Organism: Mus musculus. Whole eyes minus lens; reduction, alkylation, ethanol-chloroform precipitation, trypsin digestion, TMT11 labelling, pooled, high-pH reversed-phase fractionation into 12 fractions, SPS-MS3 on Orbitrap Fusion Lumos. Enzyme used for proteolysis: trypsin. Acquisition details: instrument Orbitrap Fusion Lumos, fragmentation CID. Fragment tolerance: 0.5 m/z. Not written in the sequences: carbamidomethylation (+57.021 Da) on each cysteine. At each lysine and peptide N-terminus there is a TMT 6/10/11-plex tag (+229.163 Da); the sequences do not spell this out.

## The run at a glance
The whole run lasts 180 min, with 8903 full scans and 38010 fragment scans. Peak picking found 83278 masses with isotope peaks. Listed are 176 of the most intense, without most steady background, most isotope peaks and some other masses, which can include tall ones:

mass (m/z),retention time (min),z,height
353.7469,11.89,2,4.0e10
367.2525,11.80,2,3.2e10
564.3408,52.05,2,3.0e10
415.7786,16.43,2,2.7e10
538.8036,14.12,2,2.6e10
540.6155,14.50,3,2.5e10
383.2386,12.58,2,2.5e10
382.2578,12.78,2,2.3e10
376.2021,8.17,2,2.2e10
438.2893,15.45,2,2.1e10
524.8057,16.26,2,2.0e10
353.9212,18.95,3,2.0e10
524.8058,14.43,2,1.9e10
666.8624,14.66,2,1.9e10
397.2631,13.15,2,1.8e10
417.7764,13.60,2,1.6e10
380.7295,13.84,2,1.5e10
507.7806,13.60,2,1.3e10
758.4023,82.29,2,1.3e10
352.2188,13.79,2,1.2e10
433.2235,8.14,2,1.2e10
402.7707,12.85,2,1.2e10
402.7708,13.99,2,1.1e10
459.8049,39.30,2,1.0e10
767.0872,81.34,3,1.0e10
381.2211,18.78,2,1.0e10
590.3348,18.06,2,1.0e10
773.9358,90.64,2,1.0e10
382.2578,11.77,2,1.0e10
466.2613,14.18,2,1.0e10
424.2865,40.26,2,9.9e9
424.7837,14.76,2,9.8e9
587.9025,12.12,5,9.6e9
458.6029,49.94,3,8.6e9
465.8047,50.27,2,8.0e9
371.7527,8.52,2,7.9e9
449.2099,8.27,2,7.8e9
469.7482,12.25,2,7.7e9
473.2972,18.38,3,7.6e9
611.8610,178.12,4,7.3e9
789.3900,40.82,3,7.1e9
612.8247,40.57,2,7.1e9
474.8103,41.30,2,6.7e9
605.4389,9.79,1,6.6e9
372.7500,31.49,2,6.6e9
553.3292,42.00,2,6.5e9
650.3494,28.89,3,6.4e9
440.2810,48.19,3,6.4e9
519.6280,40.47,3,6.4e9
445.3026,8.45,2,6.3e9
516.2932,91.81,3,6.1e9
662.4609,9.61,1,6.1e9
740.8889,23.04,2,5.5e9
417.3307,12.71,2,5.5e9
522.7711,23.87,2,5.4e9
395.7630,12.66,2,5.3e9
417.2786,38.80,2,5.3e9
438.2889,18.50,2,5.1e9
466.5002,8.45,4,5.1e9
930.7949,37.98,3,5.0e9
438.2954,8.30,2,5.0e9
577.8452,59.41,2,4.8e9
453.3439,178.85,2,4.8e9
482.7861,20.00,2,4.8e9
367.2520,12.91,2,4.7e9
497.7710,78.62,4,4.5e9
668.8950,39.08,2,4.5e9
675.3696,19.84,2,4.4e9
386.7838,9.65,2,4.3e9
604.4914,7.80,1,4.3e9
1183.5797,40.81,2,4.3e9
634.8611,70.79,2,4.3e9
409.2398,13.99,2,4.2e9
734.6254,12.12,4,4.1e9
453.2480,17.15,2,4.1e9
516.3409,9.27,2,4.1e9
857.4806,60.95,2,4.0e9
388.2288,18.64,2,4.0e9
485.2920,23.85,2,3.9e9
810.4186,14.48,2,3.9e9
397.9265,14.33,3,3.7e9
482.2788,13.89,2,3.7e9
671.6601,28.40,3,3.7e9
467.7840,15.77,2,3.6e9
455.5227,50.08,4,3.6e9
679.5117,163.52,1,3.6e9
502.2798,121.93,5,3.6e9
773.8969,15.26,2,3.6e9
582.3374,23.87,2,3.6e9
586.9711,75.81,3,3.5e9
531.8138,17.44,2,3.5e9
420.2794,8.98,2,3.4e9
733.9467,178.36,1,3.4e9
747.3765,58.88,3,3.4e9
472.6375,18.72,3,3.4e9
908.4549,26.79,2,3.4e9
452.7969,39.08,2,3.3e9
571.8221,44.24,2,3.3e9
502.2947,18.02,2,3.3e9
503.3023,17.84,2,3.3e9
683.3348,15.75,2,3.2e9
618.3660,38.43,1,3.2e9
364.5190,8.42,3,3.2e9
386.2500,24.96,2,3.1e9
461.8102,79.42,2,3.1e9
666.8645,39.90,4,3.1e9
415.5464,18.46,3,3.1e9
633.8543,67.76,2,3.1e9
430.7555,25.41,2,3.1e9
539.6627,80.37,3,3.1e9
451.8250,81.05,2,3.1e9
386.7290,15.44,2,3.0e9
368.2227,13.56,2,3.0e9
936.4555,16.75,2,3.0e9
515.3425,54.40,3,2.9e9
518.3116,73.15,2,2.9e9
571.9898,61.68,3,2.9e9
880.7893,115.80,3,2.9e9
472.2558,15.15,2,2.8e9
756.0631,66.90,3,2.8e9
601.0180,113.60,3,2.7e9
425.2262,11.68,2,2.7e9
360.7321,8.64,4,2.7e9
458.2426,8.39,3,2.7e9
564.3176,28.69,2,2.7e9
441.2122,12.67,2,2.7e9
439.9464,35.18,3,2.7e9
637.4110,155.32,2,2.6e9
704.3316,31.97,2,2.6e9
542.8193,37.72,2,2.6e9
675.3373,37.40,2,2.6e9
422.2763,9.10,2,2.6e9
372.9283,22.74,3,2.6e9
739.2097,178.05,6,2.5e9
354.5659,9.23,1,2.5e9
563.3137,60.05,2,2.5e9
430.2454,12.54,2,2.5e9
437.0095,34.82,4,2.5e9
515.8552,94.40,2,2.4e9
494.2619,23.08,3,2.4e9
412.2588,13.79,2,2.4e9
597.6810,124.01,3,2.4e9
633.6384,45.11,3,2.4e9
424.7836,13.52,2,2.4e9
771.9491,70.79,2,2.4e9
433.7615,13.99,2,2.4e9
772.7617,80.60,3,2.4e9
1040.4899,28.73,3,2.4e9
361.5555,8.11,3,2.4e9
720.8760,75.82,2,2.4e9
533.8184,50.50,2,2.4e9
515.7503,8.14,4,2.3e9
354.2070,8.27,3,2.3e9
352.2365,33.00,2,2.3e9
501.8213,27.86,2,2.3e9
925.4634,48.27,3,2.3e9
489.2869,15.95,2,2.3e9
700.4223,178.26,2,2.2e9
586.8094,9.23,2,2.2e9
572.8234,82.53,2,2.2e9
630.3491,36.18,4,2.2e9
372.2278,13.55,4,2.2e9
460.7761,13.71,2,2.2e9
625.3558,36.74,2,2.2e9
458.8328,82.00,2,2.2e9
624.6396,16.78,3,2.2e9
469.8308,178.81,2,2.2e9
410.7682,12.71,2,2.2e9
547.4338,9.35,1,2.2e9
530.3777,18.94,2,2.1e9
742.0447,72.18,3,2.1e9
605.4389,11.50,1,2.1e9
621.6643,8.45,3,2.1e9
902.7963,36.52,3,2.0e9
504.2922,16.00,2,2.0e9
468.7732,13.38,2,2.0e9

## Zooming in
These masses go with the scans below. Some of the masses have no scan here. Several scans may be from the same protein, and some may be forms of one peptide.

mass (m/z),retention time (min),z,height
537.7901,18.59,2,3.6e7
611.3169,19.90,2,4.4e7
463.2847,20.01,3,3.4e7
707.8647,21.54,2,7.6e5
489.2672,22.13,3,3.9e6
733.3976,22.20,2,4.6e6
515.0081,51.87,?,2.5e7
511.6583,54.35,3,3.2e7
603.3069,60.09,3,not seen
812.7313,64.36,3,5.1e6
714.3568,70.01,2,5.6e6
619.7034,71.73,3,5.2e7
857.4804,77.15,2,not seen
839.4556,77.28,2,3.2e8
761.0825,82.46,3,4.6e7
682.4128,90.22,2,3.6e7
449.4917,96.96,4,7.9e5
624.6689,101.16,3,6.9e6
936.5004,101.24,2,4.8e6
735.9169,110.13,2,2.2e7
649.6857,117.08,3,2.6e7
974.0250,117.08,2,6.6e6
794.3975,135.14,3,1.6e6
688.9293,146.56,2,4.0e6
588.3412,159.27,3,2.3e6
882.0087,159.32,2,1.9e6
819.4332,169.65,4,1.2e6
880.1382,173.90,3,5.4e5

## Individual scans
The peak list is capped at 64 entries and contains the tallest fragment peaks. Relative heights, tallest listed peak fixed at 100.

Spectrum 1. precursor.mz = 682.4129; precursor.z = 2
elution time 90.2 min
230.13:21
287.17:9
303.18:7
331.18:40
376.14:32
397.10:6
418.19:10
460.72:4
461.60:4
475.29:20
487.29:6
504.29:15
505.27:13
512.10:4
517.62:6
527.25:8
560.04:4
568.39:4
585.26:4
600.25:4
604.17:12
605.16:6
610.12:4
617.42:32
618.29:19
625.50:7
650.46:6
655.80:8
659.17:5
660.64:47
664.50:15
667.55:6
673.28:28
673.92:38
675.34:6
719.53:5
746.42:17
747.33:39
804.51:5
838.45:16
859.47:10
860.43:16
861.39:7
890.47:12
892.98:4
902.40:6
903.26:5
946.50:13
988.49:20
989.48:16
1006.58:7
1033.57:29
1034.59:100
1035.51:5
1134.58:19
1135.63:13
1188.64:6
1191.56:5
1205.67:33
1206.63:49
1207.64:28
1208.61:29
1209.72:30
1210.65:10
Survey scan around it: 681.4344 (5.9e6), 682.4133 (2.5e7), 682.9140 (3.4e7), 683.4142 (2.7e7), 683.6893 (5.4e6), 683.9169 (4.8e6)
Sequence: TSSLELQK [0.99]
Protein: Cingulin-like protein 1 (Cgnl1, Q6AW69)
Labelled peaks:
303.18  a_1+
331.18  b_1+
376.14  y_1+
418.19  b_2+
504.29  y_2+
505.27  b_3+
617.42  y_3+
673.28  p-H2O++
746.42  y_4+
747.33  b_5+
859.47  y_5+
860.43  b_6+
861.39  b_6+ iso1
946.50  y_6+
988.49  b_7+
989.48  b_7+ iso1
1033.57  y_7+

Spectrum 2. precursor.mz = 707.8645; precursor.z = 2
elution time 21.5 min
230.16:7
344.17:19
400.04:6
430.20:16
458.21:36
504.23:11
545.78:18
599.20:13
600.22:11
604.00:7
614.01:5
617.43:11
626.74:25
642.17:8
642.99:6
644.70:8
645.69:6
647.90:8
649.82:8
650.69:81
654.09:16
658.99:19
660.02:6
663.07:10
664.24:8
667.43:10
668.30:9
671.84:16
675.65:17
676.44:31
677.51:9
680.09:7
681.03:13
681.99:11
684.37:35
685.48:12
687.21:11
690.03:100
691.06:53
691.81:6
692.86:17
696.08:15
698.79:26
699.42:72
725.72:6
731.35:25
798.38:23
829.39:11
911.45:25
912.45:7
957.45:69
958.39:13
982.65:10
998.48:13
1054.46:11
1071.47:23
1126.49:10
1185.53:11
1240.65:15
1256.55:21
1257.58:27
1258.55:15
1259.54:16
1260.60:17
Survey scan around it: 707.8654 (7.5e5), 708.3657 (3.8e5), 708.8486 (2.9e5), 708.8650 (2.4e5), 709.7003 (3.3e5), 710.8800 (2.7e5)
Sequence: NNPENLSQNR [0.99]
Protein: Coiled-coil domain-containing protein 66 (Ccdc66, Q6NS45)
Labelled peaks:
344.17  b_1+
400.04  y_3-NH3+
430.20  a_2+
458.21  b_2+
504.23  y_4+
617.43  y_5+
684.37  b_4+
685.48  b_4+ iso1
698.79  p-H2O++
731.35  y_6+
798.38  b_5+
911.45  b_6+
912.45  b_6+ iso1
957.45  y_8+
958.39  y_8+ iso1
998.48  b_7+
1054.46  y_9-NH3+
1071.47  y_9+
1126.49  b_8+
1240.65  b_9+

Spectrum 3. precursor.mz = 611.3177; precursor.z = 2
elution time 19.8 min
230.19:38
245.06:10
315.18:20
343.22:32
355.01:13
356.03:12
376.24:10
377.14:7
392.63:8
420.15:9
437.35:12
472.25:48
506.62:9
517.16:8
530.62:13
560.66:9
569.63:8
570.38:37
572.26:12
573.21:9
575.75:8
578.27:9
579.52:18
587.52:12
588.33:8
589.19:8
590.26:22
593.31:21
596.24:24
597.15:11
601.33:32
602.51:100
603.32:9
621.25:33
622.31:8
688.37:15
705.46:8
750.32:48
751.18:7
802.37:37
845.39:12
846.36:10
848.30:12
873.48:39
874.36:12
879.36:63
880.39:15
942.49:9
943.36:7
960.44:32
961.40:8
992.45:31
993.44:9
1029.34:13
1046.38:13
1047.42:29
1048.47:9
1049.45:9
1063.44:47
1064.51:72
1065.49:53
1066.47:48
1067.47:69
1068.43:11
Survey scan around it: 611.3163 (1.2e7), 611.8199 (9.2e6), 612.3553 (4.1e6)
Sequence: LEESNASSR [0.99]
Protein: Protein phosphatase 1 regulatory subunit 3A (Ppp1r3a, Q99MR9)
Labelled peaks:
245.06  y_2-NH3+
315.18  a_1+
343.22  b_1+
420.15  y_4+
472.25  b_2+
517.16  y_5-NH3+
601.33  b_3+
602.51  p-H2O++
621.25  y_6+
622.31  y_6+ iso1
688.37  b_4+
750.32  y_7+
751.18  y_7+ iso1
802.37  b_5+
845.39  a_6+
873.48  b_6+
874.36  b_6+ iso1
879.36  y_8+
880.39  y_8+ iso1
942.49  b_7-H2O+
960.44  b_7+
961.40  b_7+ iso1
1047.42  b_8+
1048.47  b_8+ iso1

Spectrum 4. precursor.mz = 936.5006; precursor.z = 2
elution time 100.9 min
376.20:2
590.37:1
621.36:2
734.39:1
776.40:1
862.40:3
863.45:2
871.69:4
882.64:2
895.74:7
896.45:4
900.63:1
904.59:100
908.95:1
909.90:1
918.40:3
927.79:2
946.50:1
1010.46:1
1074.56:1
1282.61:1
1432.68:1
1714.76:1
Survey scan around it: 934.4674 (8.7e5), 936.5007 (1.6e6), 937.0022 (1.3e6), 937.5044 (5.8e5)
Sequence: NYNLQM[Oxidation]SGETLK [0.90]
Protein: Ryanodine receptor 1 (Ryr1, E9PZQ0)
Labelled peaks:
376.20  y_1+
590.37  y_3+
734.39  b_4+
776.40  y_5+
862.40  b_5+
1282.61  b_9+

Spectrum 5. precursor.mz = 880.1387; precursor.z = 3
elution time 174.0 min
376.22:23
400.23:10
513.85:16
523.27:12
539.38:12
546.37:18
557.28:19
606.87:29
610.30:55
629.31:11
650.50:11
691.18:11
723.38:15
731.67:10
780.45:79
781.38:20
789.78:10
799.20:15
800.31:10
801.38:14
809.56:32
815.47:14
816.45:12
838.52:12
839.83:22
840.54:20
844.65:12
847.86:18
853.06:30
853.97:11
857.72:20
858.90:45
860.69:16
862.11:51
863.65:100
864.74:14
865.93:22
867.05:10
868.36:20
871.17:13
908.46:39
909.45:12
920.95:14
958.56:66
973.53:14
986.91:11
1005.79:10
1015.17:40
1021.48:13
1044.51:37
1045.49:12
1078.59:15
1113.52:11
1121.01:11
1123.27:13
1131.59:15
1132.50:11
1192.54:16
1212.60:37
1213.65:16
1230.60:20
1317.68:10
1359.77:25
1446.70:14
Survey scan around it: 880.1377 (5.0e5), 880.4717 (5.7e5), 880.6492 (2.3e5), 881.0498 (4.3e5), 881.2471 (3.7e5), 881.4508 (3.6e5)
Sequence: LTVEEATASVSEGGGLQGISM[Oxidation]K [0.99]
Protein: Calcium-dependent secretion activator 1 (Cadps, Q80TJ1)
Labelled peaks:
376.22  y_1+
523.27  y_2+
610.30  y_3+
650.50  b_11-H2O++
723.38  y_4+
780.45  y_5+
781.38  y_5+ iso1
801.38  b_5+
809.56  b_15++
865.93  b_16++
908.46  y_6+
909.45  y_6+ iso1
920.95  b_17-H2O++
958.56  b_18++
973.53  b_7+
1015.17  b_19++
1021.48  y_7+
1044.51  b_8+
1045.49  b_8+ iso1
1078.59  y_8+
1113.52  b_9-H2O+
1123.27  b_21-H2O++
1131.59  b_9+
1132.50  b_9+ iso1
1192.54  y_10+
1212.60  b_10-H2O+
1213.65  b_10-H2O+ iso1
1230.60  b_10+
1317.68  b_11+
1446.70  b_12+

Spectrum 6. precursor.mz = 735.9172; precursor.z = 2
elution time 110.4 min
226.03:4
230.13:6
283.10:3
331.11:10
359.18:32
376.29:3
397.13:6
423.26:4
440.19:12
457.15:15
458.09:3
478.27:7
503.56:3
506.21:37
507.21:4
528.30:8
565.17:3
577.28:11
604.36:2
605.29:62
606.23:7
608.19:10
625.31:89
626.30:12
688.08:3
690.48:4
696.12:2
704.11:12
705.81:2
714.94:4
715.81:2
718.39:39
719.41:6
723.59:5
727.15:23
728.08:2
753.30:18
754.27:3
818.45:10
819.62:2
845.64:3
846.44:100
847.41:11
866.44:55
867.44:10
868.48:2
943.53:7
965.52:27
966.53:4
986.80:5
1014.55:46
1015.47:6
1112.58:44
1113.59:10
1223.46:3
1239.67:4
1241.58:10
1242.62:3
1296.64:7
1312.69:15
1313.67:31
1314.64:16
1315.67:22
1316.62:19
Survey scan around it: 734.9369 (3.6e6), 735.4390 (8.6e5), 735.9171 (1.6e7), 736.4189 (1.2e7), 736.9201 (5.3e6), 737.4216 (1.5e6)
Sequence: EFVLQPAPQGR [0.99]
Protein: Tubby-related protein 1 (Tulp1, Q9Z273)
Labelled peaks:
331.11  a_1+
359.18  b_1+
440.19  y_4-NH3+
457.15  y_4+
458.09  y_4+ iso1
478.27  a_2+
506.21  b_2+
507.21  b_2+ iso1
528.30  y_5+
577.28  a_3+
605.29  b_3+
606.23  b_3+ iso1
608.19  y_6-NH3+
625.31  y_6+
626.30  y_6+ iso1
690.48  a_4+
718.39  b_4+
719.41  b_4+ iso1
727.15  p-H2O++
753.30  y_7+
754.27  y_7+ iso1
818.45  a_5+
846.44  b_5+
847.41  b_5+ iso1
866.44  y_8+
867.44  y_8+ iso1
943.53  b_6+
965.52  y_9+
966.53  y_9+ iso1
1014.55  b_7+
1015.47  b_7+ iso1
1112.58  y_10+
1113.59  y_10+ iso1
1239.67  b_9+
1296.64  b_10+

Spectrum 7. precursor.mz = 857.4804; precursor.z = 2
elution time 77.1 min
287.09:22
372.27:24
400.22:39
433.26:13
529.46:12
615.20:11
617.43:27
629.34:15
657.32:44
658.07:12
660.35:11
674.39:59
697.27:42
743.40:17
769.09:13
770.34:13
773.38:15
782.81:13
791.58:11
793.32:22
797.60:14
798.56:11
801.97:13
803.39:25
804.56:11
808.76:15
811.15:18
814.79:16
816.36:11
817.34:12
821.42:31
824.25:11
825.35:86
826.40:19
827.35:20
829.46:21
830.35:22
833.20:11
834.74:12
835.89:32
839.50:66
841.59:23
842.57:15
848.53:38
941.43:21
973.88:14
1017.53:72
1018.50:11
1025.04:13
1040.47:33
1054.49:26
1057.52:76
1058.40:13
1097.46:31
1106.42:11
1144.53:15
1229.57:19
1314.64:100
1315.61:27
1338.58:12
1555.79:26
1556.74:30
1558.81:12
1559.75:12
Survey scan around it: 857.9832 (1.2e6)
Sequence: unknown

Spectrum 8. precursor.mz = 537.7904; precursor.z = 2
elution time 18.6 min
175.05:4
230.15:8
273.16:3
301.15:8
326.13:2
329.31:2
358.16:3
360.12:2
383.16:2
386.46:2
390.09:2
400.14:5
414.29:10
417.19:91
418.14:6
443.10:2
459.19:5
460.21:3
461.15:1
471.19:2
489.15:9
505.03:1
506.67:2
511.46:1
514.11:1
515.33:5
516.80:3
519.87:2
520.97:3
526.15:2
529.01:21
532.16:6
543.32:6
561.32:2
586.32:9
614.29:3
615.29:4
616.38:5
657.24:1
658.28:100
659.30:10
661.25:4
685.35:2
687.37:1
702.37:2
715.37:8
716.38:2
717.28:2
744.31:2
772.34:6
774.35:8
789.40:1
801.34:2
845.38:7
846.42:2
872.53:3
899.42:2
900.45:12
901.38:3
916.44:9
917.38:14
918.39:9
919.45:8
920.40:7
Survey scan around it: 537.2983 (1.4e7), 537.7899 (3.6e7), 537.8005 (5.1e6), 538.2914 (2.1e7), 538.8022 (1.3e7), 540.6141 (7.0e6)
Sequence: ALEDGGQR [0.99]
Protein: Zinc finger protein 638 (Znf638, Q61464)
Labelled peaks:
175.05  y_1+
273.16  a_1+
301.15  b_1+
400.14  y_4-NH3+
414.29  b_2+
417.19  y_4+
418.14  y_4+ iso1
515.33  a_3+
529.01  p-H2O++
532.16  y_5+
543.32  b_3+
658.28  b_4+
659.30  b_4+ iso1
661.25  y_6+
715.37  b_5+
716.38  b_5+ iso1
772.34  b_6+
774.35  y_7+
900.45  b_7+
901.38  b_7+ iso1

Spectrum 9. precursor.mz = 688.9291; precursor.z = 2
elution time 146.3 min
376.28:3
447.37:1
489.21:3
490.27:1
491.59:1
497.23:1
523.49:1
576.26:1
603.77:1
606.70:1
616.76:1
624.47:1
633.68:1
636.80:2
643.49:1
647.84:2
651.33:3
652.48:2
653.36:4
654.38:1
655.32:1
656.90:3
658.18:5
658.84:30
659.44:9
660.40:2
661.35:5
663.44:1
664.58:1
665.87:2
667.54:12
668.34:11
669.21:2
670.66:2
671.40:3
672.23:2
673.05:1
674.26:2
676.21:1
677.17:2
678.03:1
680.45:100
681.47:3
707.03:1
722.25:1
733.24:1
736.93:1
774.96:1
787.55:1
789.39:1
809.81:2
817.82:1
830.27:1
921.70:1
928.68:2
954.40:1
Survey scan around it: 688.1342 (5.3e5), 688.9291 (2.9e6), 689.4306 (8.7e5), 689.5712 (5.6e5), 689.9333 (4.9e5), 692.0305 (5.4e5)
Sequence: no peptide assigned

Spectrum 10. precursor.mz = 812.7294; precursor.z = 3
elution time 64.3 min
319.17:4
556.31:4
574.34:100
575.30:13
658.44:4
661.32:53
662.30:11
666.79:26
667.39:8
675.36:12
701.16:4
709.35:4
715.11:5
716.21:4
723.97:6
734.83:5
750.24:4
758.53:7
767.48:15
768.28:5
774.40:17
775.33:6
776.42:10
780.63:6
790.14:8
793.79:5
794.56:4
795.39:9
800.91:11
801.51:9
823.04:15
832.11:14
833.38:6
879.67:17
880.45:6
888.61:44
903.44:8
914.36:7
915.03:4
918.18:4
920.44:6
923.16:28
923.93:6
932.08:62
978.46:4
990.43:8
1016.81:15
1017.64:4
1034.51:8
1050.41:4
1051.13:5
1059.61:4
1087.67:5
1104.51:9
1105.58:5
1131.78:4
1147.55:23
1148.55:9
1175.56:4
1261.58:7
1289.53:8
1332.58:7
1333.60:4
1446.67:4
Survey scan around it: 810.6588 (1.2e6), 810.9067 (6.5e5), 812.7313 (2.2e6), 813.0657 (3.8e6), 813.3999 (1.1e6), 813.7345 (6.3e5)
Sequence: SAGTETGSNINANSELSPSAGSR [0.99]
Protein: Sister chromatid cohesion protein PDS5 homolog A (Pds5a, Q6A026)
Labelled peaks:
319.17  y_3+
556.31  y_6-H2O+
574.34  y_6+
575.30  y_6+ iso1
661.32  y_7+
662.30  y_7+ iso1
666.79  b_12++
675.36  b_5+
723.97  b_13++
767.48  b_14++
774.40  y_8+
775.33  y_8+ iso1
776.42  b_6+
823.04  b_15-H2O++
832.11  b_15++
833.38  b_7+
879.67  b_16-H2O++
888.61  b_16++
903.44  y_9+
920.44  b_8+
923.16  b_17-H2O++
932.08  b_17++
990.43  y_10+
1034.51  b_9+
1059.61  b_20++
1104.51  y_11+
1105.58  y_11+ iso1
1131.78  b_22++
1147.55  b_10+
1148.55  b_10+ iso1
1175.56  y_12+
1261.58  b_11+
1289.53  y_13+
1332.58  b_12+
1333.60  b_12+ iso1
1446.67  b_13+

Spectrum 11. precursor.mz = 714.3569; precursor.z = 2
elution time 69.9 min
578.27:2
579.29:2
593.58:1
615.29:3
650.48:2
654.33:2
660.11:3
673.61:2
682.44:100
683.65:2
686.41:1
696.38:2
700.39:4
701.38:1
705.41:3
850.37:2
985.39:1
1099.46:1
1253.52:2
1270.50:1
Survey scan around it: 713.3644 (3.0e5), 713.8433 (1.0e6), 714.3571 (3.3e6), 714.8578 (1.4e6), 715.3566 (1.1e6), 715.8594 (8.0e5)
Sequence: VNEEM[Oxidation]YIER [0.90]
Protein: Calcium-dependent secretion activator 1 (Cadps, Q80TJ1)
Labelled peaks:
705.41  p-H2O++

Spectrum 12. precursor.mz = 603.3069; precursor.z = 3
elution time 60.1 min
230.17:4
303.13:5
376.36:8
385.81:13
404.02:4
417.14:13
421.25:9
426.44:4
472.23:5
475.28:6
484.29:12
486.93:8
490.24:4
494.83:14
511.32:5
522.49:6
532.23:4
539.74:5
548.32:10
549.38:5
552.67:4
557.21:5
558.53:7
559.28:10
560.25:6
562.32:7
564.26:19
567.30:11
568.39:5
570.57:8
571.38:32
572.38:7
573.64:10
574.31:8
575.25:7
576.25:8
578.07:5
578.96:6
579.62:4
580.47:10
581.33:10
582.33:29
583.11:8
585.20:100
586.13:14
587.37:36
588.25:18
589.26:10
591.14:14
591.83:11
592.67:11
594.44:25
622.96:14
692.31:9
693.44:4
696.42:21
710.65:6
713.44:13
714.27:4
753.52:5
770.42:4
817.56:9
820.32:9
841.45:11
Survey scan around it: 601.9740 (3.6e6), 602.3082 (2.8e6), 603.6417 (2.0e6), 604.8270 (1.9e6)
Sequence: NQLQGAM[Oxidation]QQFNQR [0.99]
Protein: NEDD4-like E3 ubiquitin-protein ligase WWP1 (Wwp1, Q8BZZ3)
Labelled peaks:
303.13  y_2+
417.14  y_3+
421.25  b_6++
472.23  b_2+
484.29  y_7++
494.83  b_7++
548.32  y_9++
559.28  b_8++
564.26  y_4+
567.30  b_3-H2O+
585.20  b_3+
586.13  b_3+ iso1
622.96  b_9++
692.31  y_5+
693.44  y_5+ iso1
696.42  b_10++ or b_4-NH3+
713.44  b_4+
714.27  b_4+ iso1
770.42  b_5+
817.56  b_12++
820.32  y_6+
841.45  b_6+

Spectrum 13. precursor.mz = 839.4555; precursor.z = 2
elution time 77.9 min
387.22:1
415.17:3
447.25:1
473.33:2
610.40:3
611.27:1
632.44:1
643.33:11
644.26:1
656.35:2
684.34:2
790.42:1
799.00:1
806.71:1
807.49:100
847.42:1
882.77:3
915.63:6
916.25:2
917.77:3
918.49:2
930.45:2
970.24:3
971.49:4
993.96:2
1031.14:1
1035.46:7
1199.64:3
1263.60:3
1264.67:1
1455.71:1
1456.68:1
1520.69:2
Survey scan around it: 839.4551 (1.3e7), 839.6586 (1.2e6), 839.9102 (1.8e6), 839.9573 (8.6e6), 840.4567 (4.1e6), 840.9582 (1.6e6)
Sequence: unidentified

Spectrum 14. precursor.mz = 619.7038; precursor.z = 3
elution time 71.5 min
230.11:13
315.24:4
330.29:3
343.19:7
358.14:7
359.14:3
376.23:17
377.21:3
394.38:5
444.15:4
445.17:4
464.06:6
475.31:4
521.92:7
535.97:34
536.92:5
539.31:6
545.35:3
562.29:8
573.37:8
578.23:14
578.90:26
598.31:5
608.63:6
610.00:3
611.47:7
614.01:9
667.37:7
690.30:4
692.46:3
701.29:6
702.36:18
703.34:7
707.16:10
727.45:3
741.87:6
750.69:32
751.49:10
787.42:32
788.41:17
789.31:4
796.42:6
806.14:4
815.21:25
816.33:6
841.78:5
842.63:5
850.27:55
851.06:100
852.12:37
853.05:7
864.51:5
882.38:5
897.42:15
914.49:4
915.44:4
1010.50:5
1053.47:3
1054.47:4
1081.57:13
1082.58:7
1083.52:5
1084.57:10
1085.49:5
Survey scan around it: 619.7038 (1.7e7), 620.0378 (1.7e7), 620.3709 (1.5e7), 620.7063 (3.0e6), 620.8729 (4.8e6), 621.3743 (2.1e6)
Sequence: QSGAELVRPGASVK [0.99]
Protein: Immunoglobulin heavy variable V1-23 (Ighv1-23, A0A0A6YVW3)
Labelled peaks:
358.14  b_1+
376.23  y_1+
377.21  y_1+ iso1
475.31  y_2+
521.92  y_8++
535.97  b_8++
562.29  y_3+
573.37  b_4+
578.23  y_9++
614.01  p-H2O+++
690.30  y_5+
702.36  b_5+
703.34  b_5+ iso1
707.16  y_12++
750.69  y_13++
787.42  y_6+
788.41  y_6+ iso1
897.42  b_7-NH3+
914.49  b_7+

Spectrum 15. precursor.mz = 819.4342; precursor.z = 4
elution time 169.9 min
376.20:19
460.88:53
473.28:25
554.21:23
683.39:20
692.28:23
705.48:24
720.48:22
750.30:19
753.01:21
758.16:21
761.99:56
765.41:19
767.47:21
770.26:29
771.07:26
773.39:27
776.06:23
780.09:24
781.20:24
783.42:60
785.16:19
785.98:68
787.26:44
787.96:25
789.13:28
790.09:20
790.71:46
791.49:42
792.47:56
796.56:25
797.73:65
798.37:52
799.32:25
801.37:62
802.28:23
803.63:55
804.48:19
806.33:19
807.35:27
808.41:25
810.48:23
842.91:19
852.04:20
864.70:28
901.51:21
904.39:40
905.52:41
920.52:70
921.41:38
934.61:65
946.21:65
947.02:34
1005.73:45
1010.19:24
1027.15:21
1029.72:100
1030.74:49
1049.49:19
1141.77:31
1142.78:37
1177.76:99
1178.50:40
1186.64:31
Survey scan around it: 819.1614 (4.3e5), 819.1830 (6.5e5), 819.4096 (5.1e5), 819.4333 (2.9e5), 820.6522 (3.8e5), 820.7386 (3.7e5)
Sequence: not identified

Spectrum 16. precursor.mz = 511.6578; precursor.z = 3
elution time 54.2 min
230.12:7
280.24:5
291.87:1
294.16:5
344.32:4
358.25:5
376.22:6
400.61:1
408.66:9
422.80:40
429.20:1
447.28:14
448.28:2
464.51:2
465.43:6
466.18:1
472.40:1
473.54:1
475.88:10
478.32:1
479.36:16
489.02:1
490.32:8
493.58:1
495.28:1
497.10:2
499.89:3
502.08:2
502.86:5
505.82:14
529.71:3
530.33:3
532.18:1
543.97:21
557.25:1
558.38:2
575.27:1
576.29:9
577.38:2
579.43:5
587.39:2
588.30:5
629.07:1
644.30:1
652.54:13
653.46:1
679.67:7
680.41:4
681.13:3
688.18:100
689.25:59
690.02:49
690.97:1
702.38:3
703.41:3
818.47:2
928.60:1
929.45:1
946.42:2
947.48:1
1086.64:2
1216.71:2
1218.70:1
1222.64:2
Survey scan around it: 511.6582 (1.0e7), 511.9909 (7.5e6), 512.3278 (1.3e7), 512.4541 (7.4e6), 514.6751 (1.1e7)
Sequence: KQELEAK [0.99]
Protein: Ryanodine receptor 1 (Ryr1, E9PZQ0)
Labelled peaks:
294.16  b_1++
376.22  y_1+
422.80  b_3++
447.28  y_2+
448.28  y_2+ iso1
479.36  b_4++
505.82  p-H2O+++
543.97  b_5++
576.29  y_3+
577.38  y_3+ iso1
579.43  b_6++
587.39  b_1+
818.47  y_5+
946.42  y_6+
947.48  y_6+ iso1
1086.64  b_5+

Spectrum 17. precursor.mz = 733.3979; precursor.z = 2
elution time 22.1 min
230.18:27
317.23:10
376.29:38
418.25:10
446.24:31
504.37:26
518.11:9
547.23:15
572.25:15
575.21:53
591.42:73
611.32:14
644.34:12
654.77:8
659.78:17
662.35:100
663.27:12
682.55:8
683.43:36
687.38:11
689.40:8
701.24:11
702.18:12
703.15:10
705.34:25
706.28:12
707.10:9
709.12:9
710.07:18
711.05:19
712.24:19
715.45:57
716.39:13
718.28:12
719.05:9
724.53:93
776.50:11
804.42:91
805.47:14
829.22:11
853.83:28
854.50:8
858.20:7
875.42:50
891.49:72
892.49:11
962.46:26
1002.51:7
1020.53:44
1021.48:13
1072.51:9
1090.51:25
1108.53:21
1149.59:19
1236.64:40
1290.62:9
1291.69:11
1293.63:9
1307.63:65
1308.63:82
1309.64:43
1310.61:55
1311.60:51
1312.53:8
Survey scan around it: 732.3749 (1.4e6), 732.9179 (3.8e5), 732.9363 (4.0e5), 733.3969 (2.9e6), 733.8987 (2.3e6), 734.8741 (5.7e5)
Sequence: SEESAAASQK [0.99]
Protein: Tubby-related protein 3 (Tulp3, O88413)
Labelled peaks:
317.23  b_1+
376.29  y_1+
418.25  a_2+
446.24  b_2+
504.37  y_2+
547.23  a_3+
575.21  b_3+
591.42  y_3+
644.34  b_4-H2O+ or y_4-H2O+
662.35  y_4+ or b_4+
705.34  a_5+
724.53  p-H2O++
804.42  y_6+ or b_6+
875.42  b_7+
891.49  y_7+
892.49  y_7+ iso1
962.46  b_8+
1002.51  y_8-H2O+
1020.53  y_8+
1021.48  y_8+ iso1
1072.51  b_9-H2O+
1090.51  b_9+
1149.59  y_9+

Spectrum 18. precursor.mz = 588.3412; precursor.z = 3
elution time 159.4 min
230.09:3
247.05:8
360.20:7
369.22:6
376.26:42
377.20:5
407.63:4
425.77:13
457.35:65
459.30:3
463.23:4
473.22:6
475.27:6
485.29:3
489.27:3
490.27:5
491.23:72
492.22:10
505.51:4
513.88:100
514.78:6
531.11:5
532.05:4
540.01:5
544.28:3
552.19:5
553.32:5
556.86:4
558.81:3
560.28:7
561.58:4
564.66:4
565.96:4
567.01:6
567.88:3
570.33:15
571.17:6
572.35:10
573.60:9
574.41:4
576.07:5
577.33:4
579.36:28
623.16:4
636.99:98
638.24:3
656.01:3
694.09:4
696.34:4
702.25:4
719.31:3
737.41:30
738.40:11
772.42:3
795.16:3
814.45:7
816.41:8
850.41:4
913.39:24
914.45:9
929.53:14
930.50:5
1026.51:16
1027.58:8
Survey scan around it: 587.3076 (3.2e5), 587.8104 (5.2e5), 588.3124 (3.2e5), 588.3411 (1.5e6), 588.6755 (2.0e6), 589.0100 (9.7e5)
Sequence: NINDQVLFVDK [0.99]
Protein: Interleukin-18 (Il18, P70380)
Labelled peaks:
369.22  y_4++
376.26  y_1+
377.20  y_1+ iso1
407.63  b_5++
425.77  y_5++
457.35  b_6++ or b_2+
473.22  y_2-H2O+
475.27  y_6++
491.23  y_2+
492.22  y_2+ iso1
513.88  b_7++
553.32  b_3-H2O+
572.35  y_3-H2O+
636.99  b_9++
737.41  y_4+
738.40  y_4+ iso1
814.45  b_5+
850.41  y_5+
913.39  b_6+
914.45  b_6+ iso1
1026.51  b_7+
1027.58  b_7+ iso1

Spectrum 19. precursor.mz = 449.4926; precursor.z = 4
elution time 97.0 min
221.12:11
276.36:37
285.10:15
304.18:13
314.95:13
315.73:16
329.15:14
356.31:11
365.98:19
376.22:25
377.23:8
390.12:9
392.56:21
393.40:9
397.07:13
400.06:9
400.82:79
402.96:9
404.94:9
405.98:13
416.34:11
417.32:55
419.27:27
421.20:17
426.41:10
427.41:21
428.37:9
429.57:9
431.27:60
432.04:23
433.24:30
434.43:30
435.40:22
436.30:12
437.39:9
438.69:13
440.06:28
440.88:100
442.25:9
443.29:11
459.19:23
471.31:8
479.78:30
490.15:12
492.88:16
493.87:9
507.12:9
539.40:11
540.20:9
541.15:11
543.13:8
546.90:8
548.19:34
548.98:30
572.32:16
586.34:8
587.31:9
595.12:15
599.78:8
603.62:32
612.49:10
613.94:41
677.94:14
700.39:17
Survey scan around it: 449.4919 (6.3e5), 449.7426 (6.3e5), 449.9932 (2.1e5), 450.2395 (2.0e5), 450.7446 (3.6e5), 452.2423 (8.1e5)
Sequence: QTLQHFLEQHER [0.99]
Protein: Pre-mRNA-processing factor 40 homolog B (Prpf40b, Q80W14)
Labelled peaks:
304.18  y_2+
431.27  a_2+
459.19  b_2+
479.78  y_7++
492.88  b_6++
548.19  y_8++
572.32  b_3+
612.49  y_9++
613.94  b_8++
677.94  b_9++
700.39  b_4+

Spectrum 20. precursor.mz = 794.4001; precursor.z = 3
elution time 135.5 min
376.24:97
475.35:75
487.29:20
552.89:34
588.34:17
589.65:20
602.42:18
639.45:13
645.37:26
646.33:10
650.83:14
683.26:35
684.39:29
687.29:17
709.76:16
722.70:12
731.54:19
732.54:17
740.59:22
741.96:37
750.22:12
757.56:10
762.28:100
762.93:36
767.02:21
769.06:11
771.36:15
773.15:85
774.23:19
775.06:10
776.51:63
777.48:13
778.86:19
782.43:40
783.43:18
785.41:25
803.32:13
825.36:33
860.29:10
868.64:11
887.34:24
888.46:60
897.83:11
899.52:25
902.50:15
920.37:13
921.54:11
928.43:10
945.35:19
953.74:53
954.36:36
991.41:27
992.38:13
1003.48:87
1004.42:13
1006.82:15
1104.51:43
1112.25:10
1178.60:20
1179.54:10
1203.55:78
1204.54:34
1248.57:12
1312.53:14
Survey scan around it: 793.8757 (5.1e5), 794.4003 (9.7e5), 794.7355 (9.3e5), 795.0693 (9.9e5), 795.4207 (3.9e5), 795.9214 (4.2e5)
Sequence: DEDETTALVCDNGSGLVK [0.99]
Protein: Actin, alpha skeletal muscle (Acta1, P68134)
Labelled peaks:
376.24  y_1+
475.35  y_2+
552.89  b_8++
588.34  y_3+
589.65  y_9++
602.42  b_9++
639.45  y_10++
645.37  y_4+
646.33  y_4+ iso1
731.54  y_12++
825.36  b_13++
897.83  b_15++
920.37  b_6+
954.36  y_16++ or b_16++
991.41  b_7+
992.38  b_7+ iso1
1003.48  b_17++
1104.51  b_8+
1178.60  y_9+
1179.54  y_9+ iso1
1203.55  b_9+
1204.54  b_9+ iso1

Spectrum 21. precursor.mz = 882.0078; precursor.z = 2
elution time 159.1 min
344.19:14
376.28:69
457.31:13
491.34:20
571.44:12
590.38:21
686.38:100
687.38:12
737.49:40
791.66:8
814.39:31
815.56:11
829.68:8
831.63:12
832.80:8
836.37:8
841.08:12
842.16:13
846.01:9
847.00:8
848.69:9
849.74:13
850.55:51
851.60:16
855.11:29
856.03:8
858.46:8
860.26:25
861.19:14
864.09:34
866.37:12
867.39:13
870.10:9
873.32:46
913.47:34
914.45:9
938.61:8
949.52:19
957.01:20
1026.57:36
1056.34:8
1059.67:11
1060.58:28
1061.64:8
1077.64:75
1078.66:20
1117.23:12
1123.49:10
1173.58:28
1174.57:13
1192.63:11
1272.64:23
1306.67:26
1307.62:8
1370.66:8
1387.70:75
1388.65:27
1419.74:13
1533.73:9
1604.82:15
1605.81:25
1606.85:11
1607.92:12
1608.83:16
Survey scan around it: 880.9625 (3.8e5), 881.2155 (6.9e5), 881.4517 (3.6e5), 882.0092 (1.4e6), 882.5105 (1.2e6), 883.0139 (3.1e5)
The same neutral mass as scan 18, in a different charge state and at about the same time. Shared peaks include scan 18's b_5+, b_6+, b_7+, y_1+, y_2+, y_4+ and y_5+.
Sequence: NINDQVLFVDK [0.99]
Protein: Interleukin-18 (Il18, P70380)
Labelled peaks:
344.19  b_1+
376.28  y_1+
457.31  b_2+
491.34  y_2+
571.44  b_3+
590.38  y_3+
686.38  b_4+
687.38  b_4+ iso1
737.49  y_4+
814.39  b_5+
815.56  b_5+ iso1
850.55  y_5+
851.60  y_5+ iso1
873.32  p-H2O++
913.47  b_6+
914.45  b_6+ iso1
949.52  y_6+
1026.57  b_7+
1059.67  y_7-H2O+
1060.58  y_7-NH3+
1061.64  y_7-NH3+ iso1
1077.64  y_7+
1078.66  y_7+ iso1
1173.58  b_8+
1174.57  b_8+ iso1
1192.63  y_8+
1272.64  b_9+
1306.67  y_9+
1307.62  y_9+ iso1
1370.66  b_10-NH3+
1387.70  b_10+
1388.65  b_10+ iso1
1419.74  y_10+

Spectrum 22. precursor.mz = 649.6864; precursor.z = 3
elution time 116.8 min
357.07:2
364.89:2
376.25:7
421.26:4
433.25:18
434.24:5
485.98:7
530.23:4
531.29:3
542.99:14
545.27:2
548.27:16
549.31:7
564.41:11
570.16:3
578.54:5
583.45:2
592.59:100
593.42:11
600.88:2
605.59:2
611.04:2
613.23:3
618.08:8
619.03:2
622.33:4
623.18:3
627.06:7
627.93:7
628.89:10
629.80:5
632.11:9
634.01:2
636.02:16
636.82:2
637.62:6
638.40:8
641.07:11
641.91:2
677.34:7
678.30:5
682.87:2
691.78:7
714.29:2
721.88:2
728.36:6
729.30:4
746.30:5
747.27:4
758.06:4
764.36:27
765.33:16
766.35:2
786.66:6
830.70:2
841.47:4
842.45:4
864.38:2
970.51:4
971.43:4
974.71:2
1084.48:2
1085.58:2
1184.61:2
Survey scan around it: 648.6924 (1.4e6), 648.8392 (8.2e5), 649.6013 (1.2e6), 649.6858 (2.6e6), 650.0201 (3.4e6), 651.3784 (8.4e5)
Sequence: DGQVVLENVSEDGK [0.99]
Protein: N-acylglucosamine 2-epimerase (Renbp, P82343)
Labelled peaks:
376.25  y_1+
433.25  y_2+
434.24  y_2+ iso1
542.99  b_8++
548.27  y_3+
549.31  y_3+ iso1
592.59  b_9++
636.02  b_10++
677.34  y_4+
728.36  b_5+
729.30  b_5+ iso1
746.30  y_5-H2O+
764.36  y_5+
765.33  y_5+ iso1
841.47  b_6+
970.51  b_7+
1084.48  b_8+

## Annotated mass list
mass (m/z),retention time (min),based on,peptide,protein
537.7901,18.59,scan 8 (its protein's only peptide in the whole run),ALEDGGQR,Znf638 (rests on one peptide)
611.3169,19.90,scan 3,LEESNASSR,Ppp1r3a
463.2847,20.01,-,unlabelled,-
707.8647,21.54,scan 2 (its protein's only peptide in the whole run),NNPENLSQNR,Ccdc66 (rests on one peptide)
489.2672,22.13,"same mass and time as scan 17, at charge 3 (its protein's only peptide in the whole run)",SEESAAASQK,Tulp3 (rests on one peptide)
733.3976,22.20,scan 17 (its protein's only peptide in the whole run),SEESAAASQK,Tulp3 (rests on one peptide)
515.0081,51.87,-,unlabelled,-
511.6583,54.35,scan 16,KQELEAK,Ryr1
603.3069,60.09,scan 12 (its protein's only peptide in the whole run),NQLQGAM[Oxidation]QQFNQR,Wwp1 (rests on one peptide)
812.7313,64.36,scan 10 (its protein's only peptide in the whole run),SAGTETGSNINANSELSPSAGSR,Pds5a (rests on one peptide)
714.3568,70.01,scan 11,VNEEM[Oxidation]YIER,Cadps
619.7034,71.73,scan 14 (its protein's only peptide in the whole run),QSGAELVRPGASVK,Ighv1-23 (rests on one peptide)
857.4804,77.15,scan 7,unlabelled,-
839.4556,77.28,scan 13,unlabelled,-
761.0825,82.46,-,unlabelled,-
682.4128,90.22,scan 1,TSSLELQK,Cgnl1
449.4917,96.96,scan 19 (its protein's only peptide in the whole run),QTLQHFLEQHER,Prpf40b (rests on one peptide)
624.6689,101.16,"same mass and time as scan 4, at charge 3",NYNLQM[Oxidation]SGETLK,Ryr1
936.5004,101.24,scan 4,NYNLQM[Oxidation]SGETLK,Ryr1
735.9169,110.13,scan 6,EFVLQPAPQGR,Tulp1
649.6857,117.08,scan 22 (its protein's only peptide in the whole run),DGQVVLENVSEDGK,Renbp (rests on one peptide)
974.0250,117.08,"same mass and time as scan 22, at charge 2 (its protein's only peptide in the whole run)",DGQVVLENVSEDGK,Renbp (rests on one peptide)
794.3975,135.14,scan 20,DEDETTALVCDNGSGLVK,Acta1
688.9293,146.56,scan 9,unlabelled,-
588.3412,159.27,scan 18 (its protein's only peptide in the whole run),NINDQVLFVDK,Il18 (rests on one peptide)
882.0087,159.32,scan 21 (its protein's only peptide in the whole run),NINDQVLFVDK,Il18 (rests on one peptide)
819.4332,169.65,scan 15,unlabelled,-
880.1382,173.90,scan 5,LTVEEATASVSEGGGLQGISM[Oxidation]K,Cadps

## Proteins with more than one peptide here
- Scans 4 and 16: 2 peptides of Ryanodine receptor 1 (Ryr1, E9PZQ0). These scans cover residues 920-931 and 2892-2898 of its 5035 residues.
- Scans 5 and 11: 2 peptides of Calcium-dependent secretion activator 1 (Cadps, Q80TJ1). These scans cover residues 1250-1258 and 1324-1345 of its 1355 residues.